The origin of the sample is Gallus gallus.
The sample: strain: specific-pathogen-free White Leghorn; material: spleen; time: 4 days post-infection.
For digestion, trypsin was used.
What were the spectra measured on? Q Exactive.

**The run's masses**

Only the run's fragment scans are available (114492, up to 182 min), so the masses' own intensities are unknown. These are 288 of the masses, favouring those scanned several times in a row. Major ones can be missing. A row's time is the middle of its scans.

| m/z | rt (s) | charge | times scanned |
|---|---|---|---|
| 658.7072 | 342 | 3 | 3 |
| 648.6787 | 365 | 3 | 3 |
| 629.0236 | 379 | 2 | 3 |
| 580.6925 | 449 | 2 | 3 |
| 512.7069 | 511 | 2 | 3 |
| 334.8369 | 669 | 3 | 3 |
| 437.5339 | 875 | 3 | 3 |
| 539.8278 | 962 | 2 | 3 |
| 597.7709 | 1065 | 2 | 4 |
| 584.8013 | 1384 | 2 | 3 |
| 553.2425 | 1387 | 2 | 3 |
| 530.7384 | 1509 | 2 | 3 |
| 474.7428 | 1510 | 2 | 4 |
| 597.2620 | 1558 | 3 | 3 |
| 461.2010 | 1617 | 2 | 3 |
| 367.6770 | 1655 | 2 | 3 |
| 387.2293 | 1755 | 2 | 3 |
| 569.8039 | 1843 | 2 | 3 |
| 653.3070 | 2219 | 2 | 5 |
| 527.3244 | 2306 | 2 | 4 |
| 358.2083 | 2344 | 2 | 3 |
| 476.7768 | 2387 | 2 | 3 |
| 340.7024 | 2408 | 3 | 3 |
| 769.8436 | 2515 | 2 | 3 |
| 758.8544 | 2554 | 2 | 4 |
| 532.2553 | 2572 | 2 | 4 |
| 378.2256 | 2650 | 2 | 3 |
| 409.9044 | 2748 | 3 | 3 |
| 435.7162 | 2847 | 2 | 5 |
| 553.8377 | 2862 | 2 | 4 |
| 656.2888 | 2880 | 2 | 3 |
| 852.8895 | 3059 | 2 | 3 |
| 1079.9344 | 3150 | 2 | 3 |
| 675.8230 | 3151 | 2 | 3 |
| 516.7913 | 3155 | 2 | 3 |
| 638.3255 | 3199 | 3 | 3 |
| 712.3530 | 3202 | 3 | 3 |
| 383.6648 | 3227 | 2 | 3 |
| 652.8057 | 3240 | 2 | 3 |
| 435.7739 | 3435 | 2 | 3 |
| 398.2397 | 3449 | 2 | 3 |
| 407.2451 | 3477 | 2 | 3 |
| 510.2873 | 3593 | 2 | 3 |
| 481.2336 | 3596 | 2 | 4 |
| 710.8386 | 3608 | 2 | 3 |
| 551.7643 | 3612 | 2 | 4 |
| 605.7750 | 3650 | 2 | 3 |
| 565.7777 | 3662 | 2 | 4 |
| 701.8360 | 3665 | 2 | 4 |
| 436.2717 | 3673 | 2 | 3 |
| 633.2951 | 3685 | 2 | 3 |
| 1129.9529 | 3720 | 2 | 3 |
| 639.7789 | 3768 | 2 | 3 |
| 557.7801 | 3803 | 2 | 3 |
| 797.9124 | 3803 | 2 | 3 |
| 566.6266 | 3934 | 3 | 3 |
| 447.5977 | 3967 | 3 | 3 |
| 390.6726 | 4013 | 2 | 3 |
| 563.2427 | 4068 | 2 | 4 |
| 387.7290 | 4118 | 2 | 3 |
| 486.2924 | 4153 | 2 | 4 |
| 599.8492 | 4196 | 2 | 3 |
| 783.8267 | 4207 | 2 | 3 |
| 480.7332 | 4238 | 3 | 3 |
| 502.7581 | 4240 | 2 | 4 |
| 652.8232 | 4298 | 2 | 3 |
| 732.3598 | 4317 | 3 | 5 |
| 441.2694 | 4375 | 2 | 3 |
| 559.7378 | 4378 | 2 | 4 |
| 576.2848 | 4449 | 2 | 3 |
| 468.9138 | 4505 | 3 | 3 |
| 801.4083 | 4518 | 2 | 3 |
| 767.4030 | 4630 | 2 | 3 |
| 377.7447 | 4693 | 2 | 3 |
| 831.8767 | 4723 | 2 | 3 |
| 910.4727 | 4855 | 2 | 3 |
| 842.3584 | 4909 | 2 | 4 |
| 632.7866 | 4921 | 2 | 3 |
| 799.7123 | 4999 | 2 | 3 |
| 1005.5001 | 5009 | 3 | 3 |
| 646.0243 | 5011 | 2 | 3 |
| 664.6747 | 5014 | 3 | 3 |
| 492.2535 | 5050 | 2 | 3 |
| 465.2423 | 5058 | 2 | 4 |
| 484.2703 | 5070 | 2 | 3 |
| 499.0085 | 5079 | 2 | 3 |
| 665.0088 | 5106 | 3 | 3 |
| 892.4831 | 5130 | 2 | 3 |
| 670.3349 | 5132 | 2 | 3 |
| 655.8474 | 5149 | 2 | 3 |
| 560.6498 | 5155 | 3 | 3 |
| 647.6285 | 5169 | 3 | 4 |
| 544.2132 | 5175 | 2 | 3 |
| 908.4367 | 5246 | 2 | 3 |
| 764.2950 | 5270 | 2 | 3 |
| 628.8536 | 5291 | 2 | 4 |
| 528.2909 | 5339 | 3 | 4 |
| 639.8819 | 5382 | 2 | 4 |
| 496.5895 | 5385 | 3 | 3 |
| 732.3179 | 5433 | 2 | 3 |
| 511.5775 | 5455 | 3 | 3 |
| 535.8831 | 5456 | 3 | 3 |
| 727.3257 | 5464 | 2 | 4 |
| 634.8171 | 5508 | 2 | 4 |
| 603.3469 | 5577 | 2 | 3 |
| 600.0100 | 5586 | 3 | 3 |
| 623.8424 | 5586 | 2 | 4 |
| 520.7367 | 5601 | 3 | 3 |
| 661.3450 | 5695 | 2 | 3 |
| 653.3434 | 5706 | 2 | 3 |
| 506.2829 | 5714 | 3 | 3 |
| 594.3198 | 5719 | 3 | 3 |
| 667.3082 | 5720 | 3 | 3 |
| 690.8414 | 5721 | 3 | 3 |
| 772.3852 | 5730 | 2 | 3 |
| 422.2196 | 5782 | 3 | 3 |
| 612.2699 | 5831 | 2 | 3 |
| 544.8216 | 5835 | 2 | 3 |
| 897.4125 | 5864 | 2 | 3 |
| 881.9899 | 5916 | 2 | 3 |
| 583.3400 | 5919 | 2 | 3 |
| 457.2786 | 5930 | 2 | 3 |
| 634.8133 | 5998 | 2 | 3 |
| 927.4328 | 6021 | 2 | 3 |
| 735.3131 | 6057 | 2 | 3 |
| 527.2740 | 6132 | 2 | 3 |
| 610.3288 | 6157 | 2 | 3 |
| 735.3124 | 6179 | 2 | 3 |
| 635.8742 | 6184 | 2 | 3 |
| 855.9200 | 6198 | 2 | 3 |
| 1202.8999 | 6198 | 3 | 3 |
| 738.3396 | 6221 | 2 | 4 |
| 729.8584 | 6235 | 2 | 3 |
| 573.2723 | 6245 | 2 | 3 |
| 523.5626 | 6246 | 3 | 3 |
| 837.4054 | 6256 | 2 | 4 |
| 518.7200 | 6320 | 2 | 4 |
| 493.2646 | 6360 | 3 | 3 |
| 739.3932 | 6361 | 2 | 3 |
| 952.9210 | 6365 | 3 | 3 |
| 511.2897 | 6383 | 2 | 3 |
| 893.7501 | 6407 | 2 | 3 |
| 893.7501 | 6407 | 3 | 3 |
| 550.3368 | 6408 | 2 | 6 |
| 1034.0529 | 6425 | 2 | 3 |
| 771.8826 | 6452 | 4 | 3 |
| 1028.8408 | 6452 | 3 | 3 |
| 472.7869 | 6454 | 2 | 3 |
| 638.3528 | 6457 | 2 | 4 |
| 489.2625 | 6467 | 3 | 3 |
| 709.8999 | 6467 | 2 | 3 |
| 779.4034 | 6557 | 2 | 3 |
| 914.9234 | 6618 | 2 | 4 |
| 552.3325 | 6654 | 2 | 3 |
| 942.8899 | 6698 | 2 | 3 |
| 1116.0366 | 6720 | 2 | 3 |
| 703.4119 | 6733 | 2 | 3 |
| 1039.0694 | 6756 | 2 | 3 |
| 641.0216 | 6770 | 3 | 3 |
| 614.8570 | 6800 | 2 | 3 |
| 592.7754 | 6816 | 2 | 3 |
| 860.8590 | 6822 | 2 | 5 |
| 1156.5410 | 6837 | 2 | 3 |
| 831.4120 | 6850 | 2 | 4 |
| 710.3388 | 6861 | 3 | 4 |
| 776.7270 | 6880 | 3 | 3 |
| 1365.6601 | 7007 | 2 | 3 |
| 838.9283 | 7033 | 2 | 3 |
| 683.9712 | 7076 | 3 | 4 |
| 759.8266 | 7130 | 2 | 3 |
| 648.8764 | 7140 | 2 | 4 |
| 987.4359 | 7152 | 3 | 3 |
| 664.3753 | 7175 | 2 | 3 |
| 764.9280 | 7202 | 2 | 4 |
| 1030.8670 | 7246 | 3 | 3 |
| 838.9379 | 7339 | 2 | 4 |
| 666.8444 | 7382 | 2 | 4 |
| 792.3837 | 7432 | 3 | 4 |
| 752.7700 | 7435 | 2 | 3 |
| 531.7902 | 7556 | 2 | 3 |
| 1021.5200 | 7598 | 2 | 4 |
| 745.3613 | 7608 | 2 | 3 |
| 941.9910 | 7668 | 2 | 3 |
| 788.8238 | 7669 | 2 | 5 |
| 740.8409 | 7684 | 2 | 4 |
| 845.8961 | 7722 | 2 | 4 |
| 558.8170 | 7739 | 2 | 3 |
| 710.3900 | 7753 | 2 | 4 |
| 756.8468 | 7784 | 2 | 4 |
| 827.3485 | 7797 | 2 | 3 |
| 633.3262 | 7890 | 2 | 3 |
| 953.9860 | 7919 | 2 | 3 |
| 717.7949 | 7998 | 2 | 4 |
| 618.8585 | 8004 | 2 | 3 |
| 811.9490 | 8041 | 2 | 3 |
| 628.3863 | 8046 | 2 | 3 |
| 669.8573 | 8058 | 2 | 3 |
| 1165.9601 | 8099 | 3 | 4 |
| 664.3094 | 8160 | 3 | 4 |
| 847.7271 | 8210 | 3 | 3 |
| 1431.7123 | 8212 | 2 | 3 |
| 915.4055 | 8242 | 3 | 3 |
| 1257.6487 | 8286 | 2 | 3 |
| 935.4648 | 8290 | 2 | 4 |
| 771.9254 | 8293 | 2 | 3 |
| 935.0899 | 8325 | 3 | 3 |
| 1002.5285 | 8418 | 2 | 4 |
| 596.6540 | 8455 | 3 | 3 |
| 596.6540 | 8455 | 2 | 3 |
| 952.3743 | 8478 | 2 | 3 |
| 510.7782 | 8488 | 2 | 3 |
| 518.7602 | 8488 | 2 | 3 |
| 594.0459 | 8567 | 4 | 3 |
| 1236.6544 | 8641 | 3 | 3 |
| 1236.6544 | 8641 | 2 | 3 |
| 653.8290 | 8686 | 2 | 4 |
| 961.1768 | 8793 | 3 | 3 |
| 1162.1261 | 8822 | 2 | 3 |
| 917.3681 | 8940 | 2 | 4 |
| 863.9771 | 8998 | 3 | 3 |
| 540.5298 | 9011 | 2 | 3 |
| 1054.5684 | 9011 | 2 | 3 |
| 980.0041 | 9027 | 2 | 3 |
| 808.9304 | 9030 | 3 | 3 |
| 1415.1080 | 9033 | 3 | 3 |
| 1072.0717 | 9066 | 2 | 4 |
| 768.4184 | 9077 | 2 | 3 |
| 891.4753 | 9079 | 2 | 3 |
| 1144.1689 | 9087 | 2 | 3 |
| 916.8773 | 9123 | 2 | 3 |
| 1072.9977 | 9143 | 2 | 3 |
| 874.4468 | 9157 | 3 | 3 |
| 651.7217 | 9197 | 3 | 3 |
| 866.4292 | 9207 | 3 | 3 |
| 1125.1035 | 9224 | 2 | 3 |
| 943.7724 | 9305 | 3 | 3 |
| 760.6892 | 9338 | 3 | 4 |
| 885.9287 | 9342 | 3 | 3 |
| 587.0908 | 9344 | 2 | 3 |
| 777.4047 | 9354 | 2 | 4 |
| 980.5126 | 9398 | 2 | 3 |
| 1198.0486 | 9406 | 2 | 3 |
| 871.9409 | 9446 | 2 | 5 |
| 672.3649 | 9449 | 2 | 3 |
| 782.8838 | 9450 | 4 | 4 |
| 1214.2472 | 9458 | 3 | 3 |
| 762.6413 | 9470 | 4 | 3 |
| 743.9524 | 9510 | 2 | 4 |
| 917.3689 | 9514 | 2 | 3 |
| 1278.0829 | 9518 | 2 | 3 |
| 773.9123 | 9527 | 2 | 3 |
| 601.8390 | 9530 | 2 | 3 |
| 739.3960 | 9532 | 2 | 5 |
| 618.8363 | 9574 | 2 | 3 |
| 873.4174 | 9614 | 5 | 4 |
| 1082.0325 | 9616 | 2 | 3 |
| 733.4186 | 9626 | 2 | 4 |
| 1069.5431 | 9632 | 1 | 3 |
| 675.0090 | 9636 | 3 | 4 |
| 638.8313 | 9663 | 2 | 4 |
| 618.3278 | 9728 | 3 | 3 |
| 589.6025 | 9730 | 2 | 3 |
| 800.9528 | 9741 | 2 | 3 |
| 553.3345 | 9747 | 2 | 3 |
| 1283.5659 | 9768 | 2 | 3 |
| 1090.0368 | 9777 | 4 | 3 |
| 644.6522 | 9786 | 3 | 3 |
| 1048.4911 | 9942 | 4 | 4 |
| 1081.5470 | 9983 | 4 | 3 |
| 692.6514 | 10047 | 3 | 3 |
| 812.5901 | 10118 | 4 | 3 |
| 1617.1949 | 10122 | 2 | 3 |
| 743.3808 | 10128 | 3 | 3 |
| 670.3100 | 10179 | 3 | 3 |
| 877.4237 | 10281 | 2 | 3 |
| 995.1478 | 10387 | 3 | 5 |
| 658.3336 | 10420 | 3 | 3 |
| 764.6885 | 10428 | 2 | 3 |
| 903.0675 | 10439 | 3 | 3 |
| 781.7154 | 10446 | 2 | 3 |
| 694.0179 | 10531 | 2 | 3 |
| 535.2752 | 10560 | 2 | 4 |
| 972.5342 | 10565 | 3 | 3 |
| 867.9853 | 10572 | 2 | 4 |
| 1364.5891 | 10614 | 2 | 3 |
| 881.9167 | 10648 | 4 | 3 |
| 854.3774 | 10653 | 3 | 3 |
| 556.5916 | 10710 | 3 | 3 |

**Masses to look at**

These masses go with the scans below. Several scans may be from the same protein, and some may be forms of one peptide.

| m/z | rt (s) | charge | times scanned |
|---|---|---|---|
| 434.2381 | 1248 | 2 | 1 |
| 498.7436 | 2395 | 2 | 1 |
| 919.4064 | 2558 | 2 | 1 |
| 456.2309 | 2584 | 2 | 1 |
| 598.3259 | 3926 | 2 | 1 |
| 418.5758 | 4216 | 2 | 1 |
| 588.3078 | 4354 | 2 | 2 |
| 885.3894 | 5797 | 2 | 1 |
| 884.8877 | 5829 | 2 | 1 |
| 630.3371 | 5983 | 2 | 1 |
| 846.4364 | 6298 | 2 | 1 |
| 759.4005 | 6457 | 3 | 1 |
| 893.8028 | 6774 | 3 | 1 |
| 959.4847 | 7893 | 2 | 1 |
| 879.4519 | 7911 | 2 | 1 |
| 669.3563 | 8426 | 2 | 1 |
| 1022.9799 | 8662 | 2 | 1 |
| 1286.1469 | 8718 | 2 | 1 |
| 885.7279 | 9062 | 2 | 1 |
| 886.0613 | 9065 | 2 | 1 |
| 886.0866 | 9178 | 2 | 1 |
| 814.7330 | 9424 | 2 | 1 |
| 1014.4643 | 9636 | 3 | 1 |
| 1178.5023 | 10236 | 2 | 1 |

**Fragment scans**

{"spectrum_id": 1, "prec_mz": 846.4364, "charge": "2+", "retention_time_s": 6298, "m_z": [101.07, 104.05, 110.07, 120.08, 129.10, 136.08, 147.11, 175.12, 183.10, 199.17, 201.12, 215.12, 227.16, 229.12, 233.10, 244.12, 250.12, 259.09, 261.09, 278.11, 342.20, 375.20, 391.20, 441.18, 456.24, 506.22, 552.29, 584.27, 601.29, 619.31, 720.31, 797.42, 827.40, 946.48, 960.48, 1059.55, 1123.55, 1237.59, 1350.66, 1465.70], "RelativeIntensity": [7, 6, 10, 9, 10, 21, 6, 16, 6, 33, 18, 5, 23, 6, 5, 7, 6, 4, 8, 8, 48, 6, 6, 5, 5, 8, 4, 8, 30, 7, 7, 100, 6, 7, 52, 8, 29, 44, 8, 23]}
Interpreted peaks: {"175.12": "y1", "375.20": "y3", "601.29": "y5", "797.42": "y7", "960.48": "y8", "1123.55": "y9", "1237.59": "y10", "619.31": "y10++", "1350.66": "y11", "1465.70": "y12", "342.20": "b3", "584.27": "y5-NH3", "552.29": "b5-NH3", "250.12": "internal NY-CO", "278.11": "internal NY", "391.20": "internal INY", "441.18": "internal NYY", "506.22": "internal DINY", "136.08": "Imm-Y"}
Matches: {"IIDINYYPVPEAER": "99%"}
Source protein: Ribonucleoside-diphosphate reductase (RCJMB04_2p9, Q5ZM69)

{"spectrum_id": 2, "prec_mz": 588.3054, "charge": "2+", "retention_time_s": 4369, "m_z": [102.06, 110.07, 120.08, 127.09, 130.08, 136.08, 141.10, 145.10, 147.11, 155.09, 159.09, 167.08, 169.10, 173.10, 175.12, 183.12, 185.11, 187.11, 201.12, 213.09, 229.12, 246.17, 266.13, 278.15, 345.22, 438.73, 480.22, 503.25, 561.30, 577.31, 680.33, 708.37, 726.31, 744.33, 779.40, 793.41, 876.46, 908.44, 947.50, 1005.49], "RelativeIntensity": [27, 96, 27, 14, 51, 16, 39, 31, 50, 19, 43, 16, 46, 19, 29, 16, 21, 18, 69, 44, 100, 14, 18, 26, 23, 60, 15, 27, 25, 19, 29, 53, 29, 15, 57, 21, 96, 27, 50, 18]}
Interpreted peaks: {"175.12": "y1", "345.22": "y3", "561.30": "y5", "708.37": "y6", "779.40": "y7", "876.46": "y8", "438.73": "y8++", "947.50": "y9", "229.12": "b2", "201.12": "a2", "169.10": "internal AP", "102.06": "Imm-E", "120.08": "Imm-F"}
Matches: {"VEAPAFTDAVR": "99%"}
Source protein: Niban apoptosis regulator 2 (FAM129B, A0A8V1AM04)

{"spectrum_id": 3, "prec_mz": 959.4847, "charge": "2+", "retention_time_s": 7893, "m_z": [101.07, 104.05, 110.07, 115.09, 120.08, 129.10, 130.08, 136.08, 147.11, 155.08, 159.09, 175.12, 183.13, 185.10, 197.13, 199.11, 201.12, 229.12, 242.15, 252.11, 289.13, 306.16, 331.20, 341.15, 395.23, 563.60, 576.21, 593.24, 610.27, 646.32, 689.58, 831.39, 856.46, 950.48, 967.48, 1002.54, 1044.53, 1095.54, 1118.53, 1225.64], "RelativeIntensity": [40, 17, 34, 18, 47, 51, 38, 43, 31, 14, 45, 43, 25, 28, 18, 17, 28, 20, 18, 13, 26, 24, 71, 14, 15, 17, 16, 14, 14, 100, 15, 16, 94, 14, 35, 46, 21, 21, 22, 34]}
Interpreted peaks: none made
Matches: no reliable match

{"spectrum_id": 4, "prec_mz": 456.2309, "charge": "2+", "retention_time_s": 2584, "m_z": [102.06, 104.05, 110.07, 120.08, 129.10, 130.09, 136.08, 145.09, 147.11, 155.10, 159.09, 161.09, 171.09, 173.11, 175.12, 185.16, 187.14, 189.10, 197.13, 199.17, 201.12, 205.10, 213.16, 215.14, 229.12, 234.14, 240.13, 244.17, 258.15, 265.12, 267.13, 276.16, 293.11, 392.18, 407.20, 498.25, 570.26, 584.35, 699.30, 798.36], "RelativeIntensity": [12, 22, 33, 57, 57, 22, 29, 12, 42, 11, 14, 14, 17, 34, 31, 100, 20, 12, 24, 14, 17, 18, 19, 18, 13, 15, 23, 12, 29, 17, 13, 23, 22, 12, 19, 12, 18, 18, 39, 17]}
Interpreted peaks: {"147.11": "y1", "276.16": "y2", "407.20": "y3", "570.26": "y4", "699.30": "y5", "213.16": "b2", "130.09": "y1-NH3", "258.15": "y2-H2O", "185.16": "a2", "392.18": "internal VEY", "102.06": "Imm-E", "104.05": "Imm-M", "136.08": "Imm-Y"}
Matches: {"LVEYMEK": "99%"}
Source protein: Niban apoptosis regulator 2 (FAM129B, A0A8V1AM04)

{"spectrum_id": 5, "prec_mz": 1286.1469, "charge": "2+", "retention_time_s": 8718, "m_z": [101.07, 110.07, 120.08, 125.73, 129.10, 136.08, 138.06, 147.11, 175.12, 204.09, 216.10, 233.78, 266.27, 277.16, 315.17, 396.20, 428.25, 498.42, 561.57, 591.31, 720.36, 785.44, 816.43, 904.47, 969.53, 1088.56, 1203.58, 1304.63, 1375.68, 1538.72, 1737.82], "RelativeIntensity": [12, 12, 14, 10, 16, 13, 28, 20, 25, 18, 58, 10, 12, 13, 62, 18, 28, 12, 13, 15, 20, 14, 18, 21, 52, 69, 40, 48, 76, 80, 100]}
Interpreted peaks: {"147.11": "y1", "1088.56": "y9", "1203.58": "y10", "1304.63": "y11", "1375.68": "y12", "1538.72": "y13", "1737.82": "y15", "216.10": "b2", "315.17": "b3", "428.25": "b4", "591.31": "b5", "720.36": "b6", "904.47": "b8", "129.10": "y1-H2O", "969.53": "y8-H2O", "277.16": "internal LY", "101.07": "Imm-Q", "136.08": "Imm-Y"}
Matches: {"TNVLYELAQYATDTGEQEQLRK with an M+1 precursor": "99%"}
Source protein: NADPH--cytochrome P450 reductase (POR, A0A8V1AN06)

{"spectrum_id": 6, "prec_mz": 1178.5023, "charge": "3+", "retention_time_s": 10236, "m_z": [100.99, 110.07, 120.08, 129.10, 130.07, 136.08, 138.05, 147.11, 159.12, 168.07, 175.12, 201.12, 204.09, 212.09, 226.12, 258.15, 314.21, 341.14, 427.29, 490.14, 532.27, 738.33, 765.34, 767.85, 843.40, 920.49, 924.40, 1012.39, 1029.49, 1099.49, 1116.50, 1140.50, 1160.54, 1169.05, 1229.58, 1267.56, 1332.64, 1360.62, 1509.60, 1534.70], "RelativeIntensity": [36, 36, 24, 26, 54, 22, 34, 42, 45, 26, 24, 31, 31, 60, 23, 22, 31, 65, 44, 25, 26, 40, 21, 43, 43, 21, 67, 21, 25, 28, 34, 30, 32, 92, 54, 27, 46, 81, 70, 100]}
Interpreted peaks: {"147.11": "y1", "738.33": "y6", "924.40": "y7", "1267.56": "y10", "1534.70": "y13", "767.85": "y13++", "843.40": "b7", "1029.49": "b8", "1116.50": "b9", "1229.58": "b10", "1360.62": "b11", "1509.60": "b12", "129.10": "y1-H2O", "258.15": "y2-H2O", "120.08": "b2-NH3++", "1099.49": "b9-NH3", "201.12": "internal SL", "341.14": "internal PNE", "490.14": "internal C[Methylthio]PNE"}
Matches: {"RVETNQDWSLMC[Methylthio]PNEC[Methylthio]PGLDEVWGEEFEK with an M+1 precursor": "85%"}
Source protein: Ribonucleoside-diphosphate reductase (RCJMB04_2p9, Q5ZM69)

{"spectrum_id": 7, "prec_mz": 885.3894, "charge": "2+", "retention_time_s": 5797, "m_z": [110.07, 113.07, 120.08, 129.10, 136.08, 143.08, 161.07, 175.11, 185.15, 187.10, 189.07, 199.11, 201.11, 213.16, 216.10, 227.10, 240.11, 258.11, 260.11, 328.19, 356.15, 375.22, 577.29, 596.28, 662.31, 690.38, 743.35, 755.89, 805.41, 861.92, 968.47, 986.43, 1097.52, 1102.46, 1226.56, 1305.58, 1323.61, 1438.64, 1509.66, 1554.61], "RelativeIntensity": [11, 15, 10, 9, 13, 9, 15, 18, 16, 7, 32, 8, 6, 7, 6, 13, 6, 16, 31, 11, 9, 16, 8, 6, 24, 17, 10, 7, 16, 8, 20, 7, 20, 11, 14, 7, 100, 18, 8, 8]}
Interpreted peaks: {"577.29": "y5", "690.38": "y6", "805.41": "y7", "968.47": "y8", "1097.52": "y9", "1226.56": "y10", "1323.61": "y11", "662.31": "y11++", "1438.64": "y12", "1509.66": "y13", "189.07": "b2", "260.11": "b3", "161.07": "a2", "143.08": "internal AA", "199.11": "internal PE-CO", "227.10": "internal PE", "258.11": "internal AAD", "356.15": "internal PEE", "136.08": "Imm-Y"}
Matches: {"GMAADPEEYDLSDLSR with an M+1 precursor": "99%"}
Source protein: NADPH--cytochrome P450 reductase (POR, A0A8V1AN06)

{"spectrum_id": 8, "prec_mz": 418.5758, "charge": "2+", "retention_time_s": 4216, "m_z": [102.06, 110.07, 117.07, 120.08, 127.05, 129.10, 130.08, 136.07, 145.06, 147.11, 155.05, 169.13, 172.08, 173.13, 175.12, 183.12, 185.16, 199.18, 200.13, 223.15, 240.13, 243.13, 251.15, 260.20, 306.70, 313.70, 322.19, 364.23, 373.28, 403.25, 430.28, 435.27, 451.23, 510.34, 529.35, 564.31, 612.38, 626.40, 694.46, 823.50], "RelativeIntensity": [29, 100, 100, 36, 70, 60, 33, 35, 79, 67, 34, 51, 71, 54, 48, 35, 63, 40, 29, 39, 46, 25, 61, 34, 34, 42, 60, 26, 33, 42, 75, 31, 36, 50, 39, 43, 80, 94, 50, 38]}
Interpreted peaks: none made
Matches: unknown

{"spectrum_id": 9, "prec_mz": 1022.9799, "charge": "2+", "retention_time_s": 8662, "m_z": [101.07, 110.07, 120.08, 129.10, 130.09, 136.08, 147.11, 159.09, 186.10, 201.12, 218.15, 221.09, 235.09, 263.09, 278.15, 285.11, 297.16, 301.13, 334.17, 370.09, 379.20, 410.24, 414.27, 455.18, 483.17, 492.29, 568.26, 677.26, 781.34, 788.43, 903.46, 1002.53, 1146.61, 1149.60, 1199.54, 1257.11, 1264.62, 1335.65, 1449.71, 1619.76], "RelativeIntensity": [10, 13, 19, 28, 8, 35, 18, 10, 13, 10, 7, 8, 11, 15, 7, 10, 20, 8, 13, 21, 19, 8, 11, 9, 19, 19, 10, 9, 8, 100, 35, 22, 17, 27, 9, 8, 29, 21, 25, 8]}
Interpreted peaks: {"147.11": "y1", "278.15": "y2", "379.20": "y3", "492.29": "y4", "788.43": "y7", "903.46": "y8", "1002.53": "y9", "1149.60": "y10", "1264.62": "y11", "1335.65": "y12", "1449.71": "y13", "263.09": "b2", "483.17": "b4", "781.34": "b7", "130.09": "y1-NH3", "235.09": "a2", "455.18": "a4", "221.09": "internal YG", "297.16": "internal PAQ", "370.09": "internal C[Methylthio]YG", "410.24": "internal PAQI", "101.07": "Imm-Q", "120.08": "Imm-F", "136.08": "Imm-Y"}
Matches: {"LC[Methylthio]YGLNADFVDPAQITMK": "99%"}
Source protein: Ribonucleoside-diphosphate reductase (RCJMB04_2p9, Q5ZM69)

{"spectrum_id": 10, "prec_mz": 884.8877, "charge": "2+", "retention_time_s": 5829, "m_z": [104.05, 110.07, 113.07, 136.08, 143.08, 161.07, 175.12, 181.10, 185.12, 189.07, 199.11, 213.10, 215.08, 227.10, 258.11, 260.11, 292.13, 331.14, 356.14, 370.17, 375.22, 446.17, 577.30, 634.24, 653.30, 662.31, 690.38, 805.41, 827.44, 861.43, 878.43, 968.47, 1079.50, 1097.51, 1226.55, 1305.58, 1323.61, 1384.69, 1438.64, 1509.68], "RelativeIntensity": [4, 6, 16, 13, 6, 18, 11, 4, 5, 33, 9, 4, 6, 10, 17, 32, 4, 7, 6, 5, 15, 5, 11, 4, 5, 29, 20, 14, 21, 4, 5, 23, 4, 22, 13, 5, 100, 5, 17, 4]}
Interpreted peaks: {"175.12": "y1", "577.30": "y5", "690.38": "y6", "805.41": "y7", "968.47": "y8", "1097.51": "y9", "1226.55": "y10", "1323.61": "y11", "662.31": "y11++", "1438.64": "y12", "1509.68": "y13", "189.07": "b2", "260.11": "b3", "331.14": "b4", "446.17": "b5", "1079.50": "y9-H2O", "653.30": "y11-H2O++", "161.07": "a2", "143.08": "internal AA", "199.11": "internal PE-CO", "227.10": "internal PE", "356.14": "internal PEE", "634.24": "internal PEEYD", "104.05": "Imm-M", "136.08": "Imm-Y"}
Matches: {"GMAADPEEYDLSDLSR": "99%"}
Source protein: NADPH--cytochrome P450 reductase (POR, A0A8V1AN06)

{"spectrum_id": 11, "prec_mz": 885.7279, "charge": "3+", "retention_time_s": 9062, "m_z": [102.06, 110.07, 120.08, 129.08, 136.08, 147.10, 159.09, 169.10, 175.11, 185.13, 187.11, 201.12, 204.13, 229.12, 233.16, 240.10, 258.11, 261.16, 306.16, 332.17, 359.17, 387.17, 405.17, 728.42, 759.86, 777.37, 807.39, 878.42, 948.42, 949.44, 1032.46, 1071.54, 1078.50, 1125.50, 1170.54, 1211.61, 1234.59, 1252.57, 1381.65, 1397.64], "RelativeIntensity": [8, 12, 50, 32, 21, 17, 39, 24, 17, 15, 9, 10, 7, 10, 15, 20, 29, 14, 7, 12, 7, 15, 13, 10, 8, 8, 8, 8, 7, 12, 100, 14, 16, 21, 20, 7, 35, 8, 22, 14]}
Interpreted peaks: {"777.37": "y7", "878.42": "y8", "949.44": "y9", "1078.50": "y10", "1234.59": "y12", "1381.65": "y13", "759.86": "y14++", "948.42": "y17++", "1032.46": "y19++", "1125.50": "y20++", "258.11": "b2", "405.17": "b3", "240.10": "b2-H2O", "387.17": "b3-H2O", "102.06": "a1", "201.12": "internal SI", "229.12": "internal VE", "110.07": "Imm-H", "120.08": "Imm-F", "159.09": "Imm-W"}
Matches: {"EQFWPAVC[Methylthio]EHFGVEATGEESSIR with an M+1 precursor": "99%"}
Source protein: NADPH--cytochrome P450 reductase (POR, A0A8V1AN06)

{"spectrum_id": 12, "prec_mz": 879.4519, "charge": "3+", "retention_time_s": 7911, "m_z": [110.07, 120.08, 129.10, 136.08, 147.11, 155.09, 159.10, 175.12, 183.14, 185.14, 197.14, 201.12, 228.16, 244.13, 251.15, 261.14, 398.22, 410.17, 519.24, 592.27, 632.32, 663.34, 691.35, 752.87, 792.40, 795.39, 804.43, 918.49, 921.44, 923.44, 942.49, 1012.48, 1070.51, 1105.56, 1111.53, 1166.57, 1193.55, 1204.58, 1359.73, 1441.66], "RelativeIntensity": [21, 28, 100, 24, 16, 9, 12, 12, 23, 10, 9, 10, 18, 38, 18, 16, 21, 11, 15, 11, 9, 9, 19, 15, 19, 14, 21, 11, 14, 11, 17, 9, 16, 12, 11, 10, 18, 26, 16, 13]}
Interpreted peaks: {"147.11": "y1", "519.24": "y4", "632.32": "y5", "795.39": "y6", "923.44": "y7", "1070.51": "y8", "1441.66": "y12", "1204.58": "y20++", "918.49": "b8", "129.10": "y1-H2O", "244.13": "y2-NH3", "1166.57": "y9-NH3", "592.27": "internal PLEDH", "110.07": "Imm-H", "120.08": "Imm-F", "136.08": "Imm-Y"}
Matches: {"KVPLEDHVIYSGNLFQYIEENK with an M+1 precursor": "90%"}
Source protein: Niban apoptosis regulator 2 (FAM129B, A0A8V1AM04)

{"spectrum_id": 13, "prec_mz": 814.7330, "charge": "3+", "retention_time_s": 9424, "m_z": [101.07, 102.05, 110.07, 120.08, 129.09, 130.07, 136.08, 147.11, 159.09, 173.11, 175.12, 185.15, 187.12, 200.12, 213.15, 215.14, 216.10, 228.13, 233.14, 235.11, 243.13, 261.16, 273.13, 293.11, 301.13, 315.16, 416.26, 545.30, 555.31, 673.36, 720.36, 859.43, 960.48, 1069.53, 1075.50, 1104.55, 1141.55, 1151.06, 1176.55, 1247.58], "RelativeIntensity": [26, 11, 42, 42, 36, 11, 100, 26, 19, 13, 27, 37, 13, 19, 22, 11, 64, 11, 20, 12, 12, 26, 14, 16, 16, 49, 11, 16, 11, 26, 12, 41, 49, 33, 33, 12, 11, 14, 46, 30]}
Interpreted peaks: {"175.12": "y1", "416.26": "y3", "545.30": "y4", "673.36": "y5", "859.43": "y7", "960.48": "y8", "1075.50": "y9", "1176.55": "y10", "1247.58": "y11", "216.10": "b2", "315.16": "b3", "720.36": "b6", "200.12": "y3-NH3++", "235.11": "internal YA", "243.13": "internal EL", "293.11": "internal YE", "101.07": "Imm-Q", "136.08": "Imm-Y"}
Matches: {"TNVLYELAQYATDTGEQEQLR": "99%"}
Source protein: NADPH--cytochrome P450 reductase (POR, A0A8V1AN06)

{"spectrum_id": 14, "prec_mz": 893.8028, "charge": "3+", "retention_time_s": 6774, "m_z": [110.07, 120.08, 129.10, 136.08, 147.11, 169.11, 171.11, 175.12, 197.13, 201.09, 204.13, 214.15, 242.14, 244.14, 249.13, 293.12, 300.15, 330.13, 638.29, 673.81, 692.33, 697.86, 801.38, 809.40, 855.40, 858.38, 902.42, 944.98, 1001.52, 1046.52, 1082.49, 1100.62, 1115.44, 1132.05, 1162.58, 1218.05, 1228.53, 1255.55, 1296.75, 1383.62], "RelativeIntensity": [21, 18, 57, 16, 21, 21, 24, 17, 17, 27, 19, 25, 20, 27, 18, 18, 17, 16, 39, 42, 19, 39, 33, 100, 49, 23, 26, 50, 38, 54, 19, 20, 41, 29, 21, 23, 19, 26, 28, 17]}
Interpreted peaks: none made
Matches: no confident match

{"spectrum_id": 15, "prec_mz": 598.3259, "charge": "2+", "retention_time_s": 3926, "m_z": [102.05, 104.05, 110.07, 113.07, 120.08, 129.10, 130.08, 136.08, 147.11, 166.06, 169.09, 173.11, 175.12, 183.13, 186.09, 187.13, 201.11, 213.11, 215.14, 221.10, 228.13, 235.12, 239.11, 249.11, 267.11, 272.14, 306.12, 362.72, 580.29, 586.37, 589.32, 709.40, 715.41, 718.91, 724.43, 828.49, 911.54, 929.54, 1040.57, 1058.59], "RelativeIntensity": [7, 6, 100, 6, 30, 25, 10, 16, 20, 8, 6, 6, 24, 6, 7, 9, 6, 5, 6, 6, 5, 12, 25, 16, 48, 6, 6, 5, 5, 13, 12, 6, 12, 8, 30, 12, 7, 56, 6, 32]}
Interpreted peaks: {"175.12": "y1", "586.37": "y5", "715.41": "y6", "828.49": "y7", "929.54": "y8", "1058.59": "y9", "267.11": "b2", "911.54": "y8-H2O", "1040.57": "y9-H2O", "239.11": "a2", "589.32": "p-H2O++", "215.14": "internal TL", "228.13": "internal IN", "102.05": "Imm-E", "110.07": "Imm-H"}
Matches: {"HETLEAIINR": "99%"}
Source protein: 5'-AMP-activated protein kinase subunit gamma-1 (PRKAG1, A0A8V0ZTT9)

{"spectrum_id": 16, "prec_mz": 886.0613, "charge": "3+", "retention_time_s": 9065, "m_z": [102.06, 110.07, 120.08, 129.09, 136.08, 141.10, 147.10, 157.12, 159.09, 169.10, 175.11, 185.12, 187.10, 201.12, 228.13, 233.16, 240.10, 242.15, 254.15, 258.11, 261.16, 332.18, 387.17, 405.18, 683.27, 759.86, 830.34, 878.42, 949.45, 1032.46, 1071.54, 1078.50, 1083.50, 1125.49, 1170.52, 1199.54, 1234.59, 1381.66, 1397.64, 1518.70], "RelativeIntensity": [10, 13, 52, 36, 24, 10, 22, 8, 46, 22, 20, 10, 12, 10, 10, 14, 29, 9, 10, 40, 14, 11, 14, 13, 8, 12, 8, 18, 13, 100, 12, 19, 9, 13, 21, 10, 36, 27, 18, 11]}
Interpreted peaks: {"878.42": "y8", "949.45": "y9", "1078.50": "y10", "1234.59": "y12", "1381.66": "y13", "1518.70": "y14", "759.86": "y14++", "1032.46": "y19++", "1125.49": "y20++", "258.11": "b2", "405.18": "b3", "387.17": "b3-H2O", "102.06": "a1", "201.12": "internal SI", "683.27": "internal PAVC[Methylthio]EH", "110.07": "Imm-H", "120.08": "Imm-F", "159.09": "Imm-W"}
Matches: {"EQFWPAVC[Methylthio]EHFGVEATGEESSIR with an M+2 precursor": "90%"}
Source protein: NADPH--cytochrome P450 reductase (POR, A0A8V1AN06)

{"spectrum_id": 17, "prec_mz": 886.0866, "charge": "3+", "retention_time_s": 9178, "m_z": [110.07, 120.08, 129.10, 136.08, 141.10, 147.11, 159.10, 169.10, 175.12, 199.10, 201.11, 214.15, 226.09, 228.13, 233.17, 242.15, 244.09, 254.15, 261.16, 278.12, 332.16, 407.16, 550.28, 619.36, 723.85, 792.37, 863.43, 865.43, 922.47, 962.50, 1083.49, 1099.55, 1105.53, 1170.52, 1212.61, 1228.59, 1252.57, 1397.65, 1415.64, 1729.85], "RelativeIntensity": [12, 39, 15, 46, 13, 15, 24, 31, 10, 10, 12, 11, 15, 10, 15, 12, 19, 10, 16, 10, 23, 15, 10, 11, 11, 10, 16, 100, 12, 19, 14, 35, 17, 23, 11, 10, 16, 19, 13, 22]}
Interpreted peaks: {"175.12": "y1", "619.36": "y5", "863.43": "y7", "962.50": "y8", "1099.55": "y9", "550.28": "y9++", "1729.85": "y15", "865.43": "y15++", "244.09": "b2", "407.16": "b3", "228.13": "y4-NH3++", "1083.49": "b18-H2O++", "233.17": "internal FI-CO", "261.16": "internal FI", "110.07": "Imm-H", "120.08": "Imm-F", "136.08": "Imm-Y"}
Matches: {"ENYENYIPADSFIHVEDFLSPR with an M+1 precursor": "90%"}
Source protein: Fucosyltransferase (FUT9, A0A8V0XI05)

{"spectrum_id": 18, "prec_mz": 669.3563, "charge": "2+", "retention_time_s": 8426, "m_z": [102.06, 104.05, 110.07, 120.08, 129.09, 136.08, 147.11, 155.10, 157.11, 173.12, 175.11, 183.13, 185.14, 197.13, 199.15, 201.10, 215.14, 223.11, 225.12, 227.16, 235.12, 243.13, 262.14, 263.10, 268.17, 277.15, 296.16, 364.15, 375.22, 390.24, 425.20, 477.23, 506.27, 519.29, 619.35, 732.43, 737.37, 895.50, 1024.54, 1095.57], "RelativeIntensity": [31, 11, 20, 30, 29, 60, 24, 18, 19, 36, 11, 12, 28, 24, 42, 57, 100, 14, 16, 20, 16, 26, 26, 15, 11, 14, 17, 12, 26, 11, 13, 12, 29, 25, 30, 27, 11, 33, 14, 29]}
Interpreted peaks: {"147.11": "y1", "262.14": "y2", "375.22": "y3", "506.27": "y4", "619.35": "y5", "732.43": "y6", "895.50": "y7", "1024.54": "y8", "1095.57": "y9", "243.13": "b2", "296.16": "b3-H2O", "425.20": "b4-H2O", "102.06": "a1", "215.14": "a2", "364.15": "internal AEY", "390.24": "internal YLL", "477.23": "internal LAEY", "104.05": "Imm-M", "136.08": "Imm-Y"}
Matches: {"ELAEYLLMLDK": "99%"}
Source protein: Fucosyltransferase (FUT9, A0A8V0XI05)

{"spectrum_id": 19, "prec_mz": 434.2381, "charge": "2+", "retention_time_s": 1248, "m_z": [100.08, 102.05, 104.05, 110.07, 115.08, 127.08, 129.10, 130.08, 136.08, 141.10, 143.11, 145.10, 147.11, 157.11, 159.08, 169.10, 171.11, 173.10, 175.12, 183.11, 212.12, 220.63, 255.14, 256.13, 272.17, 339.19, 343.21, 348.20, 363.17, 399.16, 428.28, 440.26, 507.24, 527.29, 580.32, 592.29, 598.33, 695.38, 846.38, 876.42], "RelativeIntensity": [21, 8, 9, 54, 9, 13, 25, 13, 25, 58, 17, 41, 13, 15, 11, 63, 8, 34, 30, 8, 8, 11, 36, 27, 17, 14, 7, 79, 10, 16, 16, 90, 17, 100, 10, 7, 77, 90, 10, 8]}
Interpreted peaks: {"175.12": "y1", "272.17": "y2", "343.21": "y3", "440.26": "y4", "220.63": "y4++", "527.29": "y5", "598.33": "y6", "695.38": "y7", "348.20": "y7++", "255.14": "y2-NH3", "580.32": "y6-H2O", "339.19": "y7-H2O++", "145.10": "a2", "141.10": "internal PA-CO", "159.08": "internal AS", "169.10": "internal PA"}
Matches: {"ATPASPAPR": "99%"}
Source protein: Niban apoptosis regulator 2 (FAM129B, A0A8V1AM04)

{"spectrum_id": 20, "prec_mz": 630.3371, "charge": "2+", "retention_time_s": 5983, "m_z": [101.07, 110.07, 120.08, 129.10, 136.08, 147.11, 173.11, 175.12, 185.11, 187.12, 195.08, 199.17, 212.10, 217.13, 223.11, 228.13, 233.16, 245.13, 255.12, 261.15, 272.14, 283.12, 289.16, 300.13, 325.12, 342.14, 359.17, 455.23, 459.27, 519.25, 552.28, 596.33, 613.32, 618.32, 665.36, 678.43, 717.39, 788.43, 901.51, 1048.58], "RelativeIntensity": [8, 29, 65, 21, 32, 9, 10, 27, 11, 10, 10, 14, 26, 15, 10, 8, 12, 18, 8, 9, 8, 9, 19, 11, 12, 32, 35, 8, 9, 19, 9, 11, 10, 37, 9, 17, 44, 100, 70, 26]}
Interpreted peaks: {"175.12": "y1", "289.16": "y2", "519.25": "y4", "618.32": "y5", "717.39": "y6", "788.43": "y7", "901.51": "y8", "1048.58": "y9", "212.10": "b2", "359.17": "b3", "342.14": "b3-NH3", "455.23": "b4-NH3", "120.08": "Imm-F"}
Matches: {"NPFLAVVTENR": "90%"}
Source protein: NADPH--cytochrome P450 reductase (POR, A0A8V1AN06)

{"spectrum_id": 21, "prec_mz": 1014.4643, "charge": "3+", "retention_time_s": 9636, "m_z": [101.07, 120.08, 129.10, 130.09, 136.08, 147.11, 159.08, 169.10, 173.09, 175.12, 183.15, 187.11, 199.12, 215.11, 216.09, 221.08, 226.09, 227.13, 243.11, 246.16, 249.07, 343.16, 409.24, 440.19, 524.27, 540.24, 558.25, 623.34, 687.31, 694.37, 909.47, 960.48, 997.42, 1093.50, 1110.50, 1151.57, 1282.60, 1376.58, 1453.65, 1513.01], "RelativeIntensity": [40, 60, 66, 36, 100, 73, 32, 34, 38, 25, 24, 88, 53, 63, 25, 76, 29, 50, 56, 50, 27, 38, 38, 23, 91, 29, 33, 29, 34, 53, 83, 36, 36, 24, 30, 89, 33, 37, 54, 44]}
Interpreted peaks: {"147.11": "y1", "409.24": "y3", "524.27": "y4", "623.34": "y5", "694.37": "y6", "909.47": "y8", "1151.57": "y10", "1282.60": "y11", "1453.65": "y13", "343.16": "b3", "558.25": "b5", "997.42": "b8", "1110.50": "b9", "129.10": "y1-H2O", "130.09": "y1-NH3", "540.24": "b5-H2O", "687.31": "b6-H2O", "1093.50": "b9-NH3", "101.07": "Imm-Q", "120.08": "Imm-F", "136.08": "Imm-Y"}
Matches: {"DVQNTFYEIVSEYGNMNQSQAVDYVK": "99%"}
Source protein: NADPH--cytochrome P450 reductase (POR, A0A8V1AN06)

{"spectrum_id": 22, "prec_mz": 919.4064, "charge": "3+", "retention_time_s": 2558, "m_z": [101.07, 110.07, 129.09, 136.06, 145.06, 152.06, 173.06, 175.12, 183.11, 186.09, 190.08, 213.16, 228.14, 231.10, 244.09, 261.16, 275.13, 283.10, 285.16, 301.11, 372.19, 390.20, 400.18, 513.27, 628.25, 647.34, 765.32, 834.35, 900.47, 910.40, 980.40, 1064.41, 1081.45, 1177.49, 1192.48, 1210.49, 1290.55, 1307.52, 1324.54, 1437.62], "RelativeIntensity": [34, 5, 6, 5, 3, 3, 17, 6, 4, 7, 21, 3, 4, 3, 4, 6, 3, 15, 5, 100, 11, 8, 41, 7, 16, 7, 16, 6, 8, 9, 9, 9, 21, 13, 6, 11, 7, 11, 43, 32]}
Interpreted peaks: none made
Matches: none found
Some peaks fit a peptide that may have been co-isolated: DGQVINETSQHHDDLE (2+, m/z 918.90): b3 301.11, b4 400.18, b5 513.27, y5 628.25, y6 765.32, y8 980.40, y10 1210.49, y11 1324.54, y12 1437.62

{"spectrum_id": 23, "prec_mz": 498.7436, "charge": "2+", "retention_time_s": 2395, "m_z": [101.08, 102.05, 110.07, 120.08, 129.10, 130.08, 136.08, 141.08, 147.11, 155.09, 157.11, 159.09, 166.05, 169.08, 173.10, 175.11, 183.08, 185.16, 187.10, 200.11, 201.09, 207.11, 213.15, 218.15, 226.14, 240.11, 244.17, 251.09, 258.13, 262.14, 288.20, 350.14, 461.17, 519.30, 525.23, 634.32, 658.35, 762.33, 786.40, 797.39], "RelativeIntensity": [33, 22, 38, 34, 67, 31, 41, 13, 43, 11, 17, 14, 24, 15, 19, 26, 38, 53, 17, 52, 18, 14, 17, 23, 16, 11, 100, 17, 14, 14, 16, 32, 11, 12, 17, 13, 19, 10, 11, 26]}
Interpreted peaks: {"147.11": "y1", "218.15": "y2", "519.30": "y5", "634.32": "y6", "797.39": "y7", "183.08": "b2-NH3", "461.17": "b4-NH3", "136.08": "Imm-Y"}
Matches: {"AQYDAMVAK": "85%"}
Source protein: Niban apoptosis regulator 2 (FAM129B, A0A8V1AM04)

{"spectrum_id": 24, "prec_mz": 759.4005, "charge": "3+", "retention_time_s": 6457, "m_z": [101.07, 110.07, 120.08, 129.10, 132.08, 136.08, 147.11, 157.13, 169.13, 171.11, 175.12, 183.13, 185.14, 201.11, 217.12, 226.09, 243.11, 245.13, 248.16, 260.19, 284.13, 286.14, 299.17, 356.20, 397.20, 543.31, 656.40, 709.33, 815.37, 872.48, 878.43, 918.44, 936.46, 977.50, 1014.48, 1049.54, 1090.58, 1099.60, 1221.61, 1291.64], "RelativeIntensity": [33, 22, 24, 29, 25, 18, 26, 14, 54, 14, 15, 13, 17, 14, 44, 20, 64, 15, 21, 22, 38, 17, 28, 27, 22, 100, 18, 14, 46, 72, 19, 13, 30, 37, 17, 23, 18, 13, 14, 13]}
Interpreted peaks: {"147.11": "y1", "543.31": "y5", "656.40": "y6", "872.48": "y8", "1099.60": "y10", "243.11": "b2", "356.20": "b3", "936.46": "b9", "1049.54": "b10", "1291.64": "b12", "226.09": "b2-NH3", "918.44": "b9-H2O", "101.07": "Imm-Q", "110.07": "Imm-H"}
Matches: {"NQIIAHN[Deamidated]GSIQNISEIPADLK": "90%"}
Source protein: Ribonucleoside-diphosphate reductase (RCJMB04_2p9, Q5ZM69)

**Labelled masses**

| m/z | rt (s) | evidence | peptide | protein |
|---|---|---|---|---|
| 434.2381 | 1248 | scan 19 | ATPASPAPR | FAM129B |
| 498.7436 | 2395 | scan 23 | AQYDAMVAK | FAM129B |
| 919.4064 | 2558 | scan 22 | unknown | - |
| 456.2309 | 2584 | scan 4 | LVEYMEK | FAM129B |
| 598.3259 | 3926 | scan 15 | HETLEAIINR | PRKAG1 |
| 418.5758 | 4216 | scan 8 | unknown | - |
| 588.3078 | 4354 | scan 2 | VEAPAFTDAVR | FAM129B |
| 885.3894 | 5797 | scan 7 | GMAADPEEYDLSDLSR with an M+1 precursor | POR |
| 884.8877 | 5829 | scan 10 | GMAADPEEYDLSDLSR | POR |
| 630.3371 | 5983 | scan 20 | NPFLAVVTENR | POR |
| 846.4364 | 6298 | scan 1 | IIDINYYPVPEAER | Ribonucleoside-diphosphate reductase (Q5ZM69) |
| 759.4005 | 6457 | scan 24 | NQIIAHN[Deamidated]GSIQNISEIPADLK | Ribonucleoside-diphosphate reductase (Q5ZM69) |
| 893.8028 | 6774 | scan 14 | unknown | - |
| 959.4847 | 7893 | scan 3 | unknown | - |
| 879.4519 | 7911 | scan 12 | KVPLEDHVIYSGNLFQYIEENK with an M+1 precursor | FAM129B |
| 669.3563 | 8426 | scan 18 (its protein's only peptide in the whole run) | ELAEYLLMLDK | FUT9 (rests on one peptide) |
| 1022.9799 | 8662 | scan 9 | LC[Methylthio]YGLNADFVDPAQITMK | Ribonucleoside-diphosphate reductase (Q5ZM69) |
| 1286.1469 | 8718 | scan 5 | TNVLYELAQYATDTGEQEQLRK with an M+1 precursor | POR |
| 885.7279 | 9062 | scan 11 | EQFWPAVC[Methylthio]EHFGVEATGEESSIR with an M+1 precursor | POR |
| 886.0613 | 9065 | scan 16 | EQFWPAVC[Methylthio]EHFGVEATGEESSIR with an M+2 precursor | POR |
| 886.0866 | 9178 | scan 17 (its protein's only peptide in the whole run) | ENYENYIPADSFIHVEDFLSPR with an M+1 precursor | FUT9 (rests on one peptide) |
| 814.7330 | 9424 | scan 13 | TNVLYELAQYATDTGEQEQLR | POR |
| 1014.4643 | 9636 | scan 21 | DVQNTFYEIVSEYGNMNQSQAVDYVK | POR |
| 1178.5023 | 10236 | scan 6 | RVETNQDWSLMC[Methylthio]PNEC[Methylthio]PGLDEVWGEEFEK with an M+1 precursor | Ribonucleoside-diphosphate reductase (Q5ZM69) |

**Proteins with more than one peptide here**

- Scans 1, 6, 9 and 24: 4 peptides of Ribonucleoside-diphosphate reductase (RCJMB04_2p9, Q5ZM69). These scans cover residues 25-42, 341-369, 480-493 and 657-677 of its 790 residues.
- Scans 2, 4, 12, 19 and 23: 5 peptides of Niban apoptosis regulator 2 (FAM129B, A0A8V1AM04). These scans cover residues 104-125, 246-256, 327-335, 427-433 and 883-891 of its 940 residues.
- Scans 5, 7, 10, 11, 13, 16, 20 and 21: 6 peptides of NADPH--cytochrome P450 reductase (POR, A0A8V1AN06). These scans cover residues 160-175, 272-294, 331-341, 434-455 and 689-714 of its 728 residues.
- Scans 17 and 18: 2 peptides of Fucosyltransferase (FUT9, A0A8V0XI05). These scans cover residues 290-322 of its 374 residues.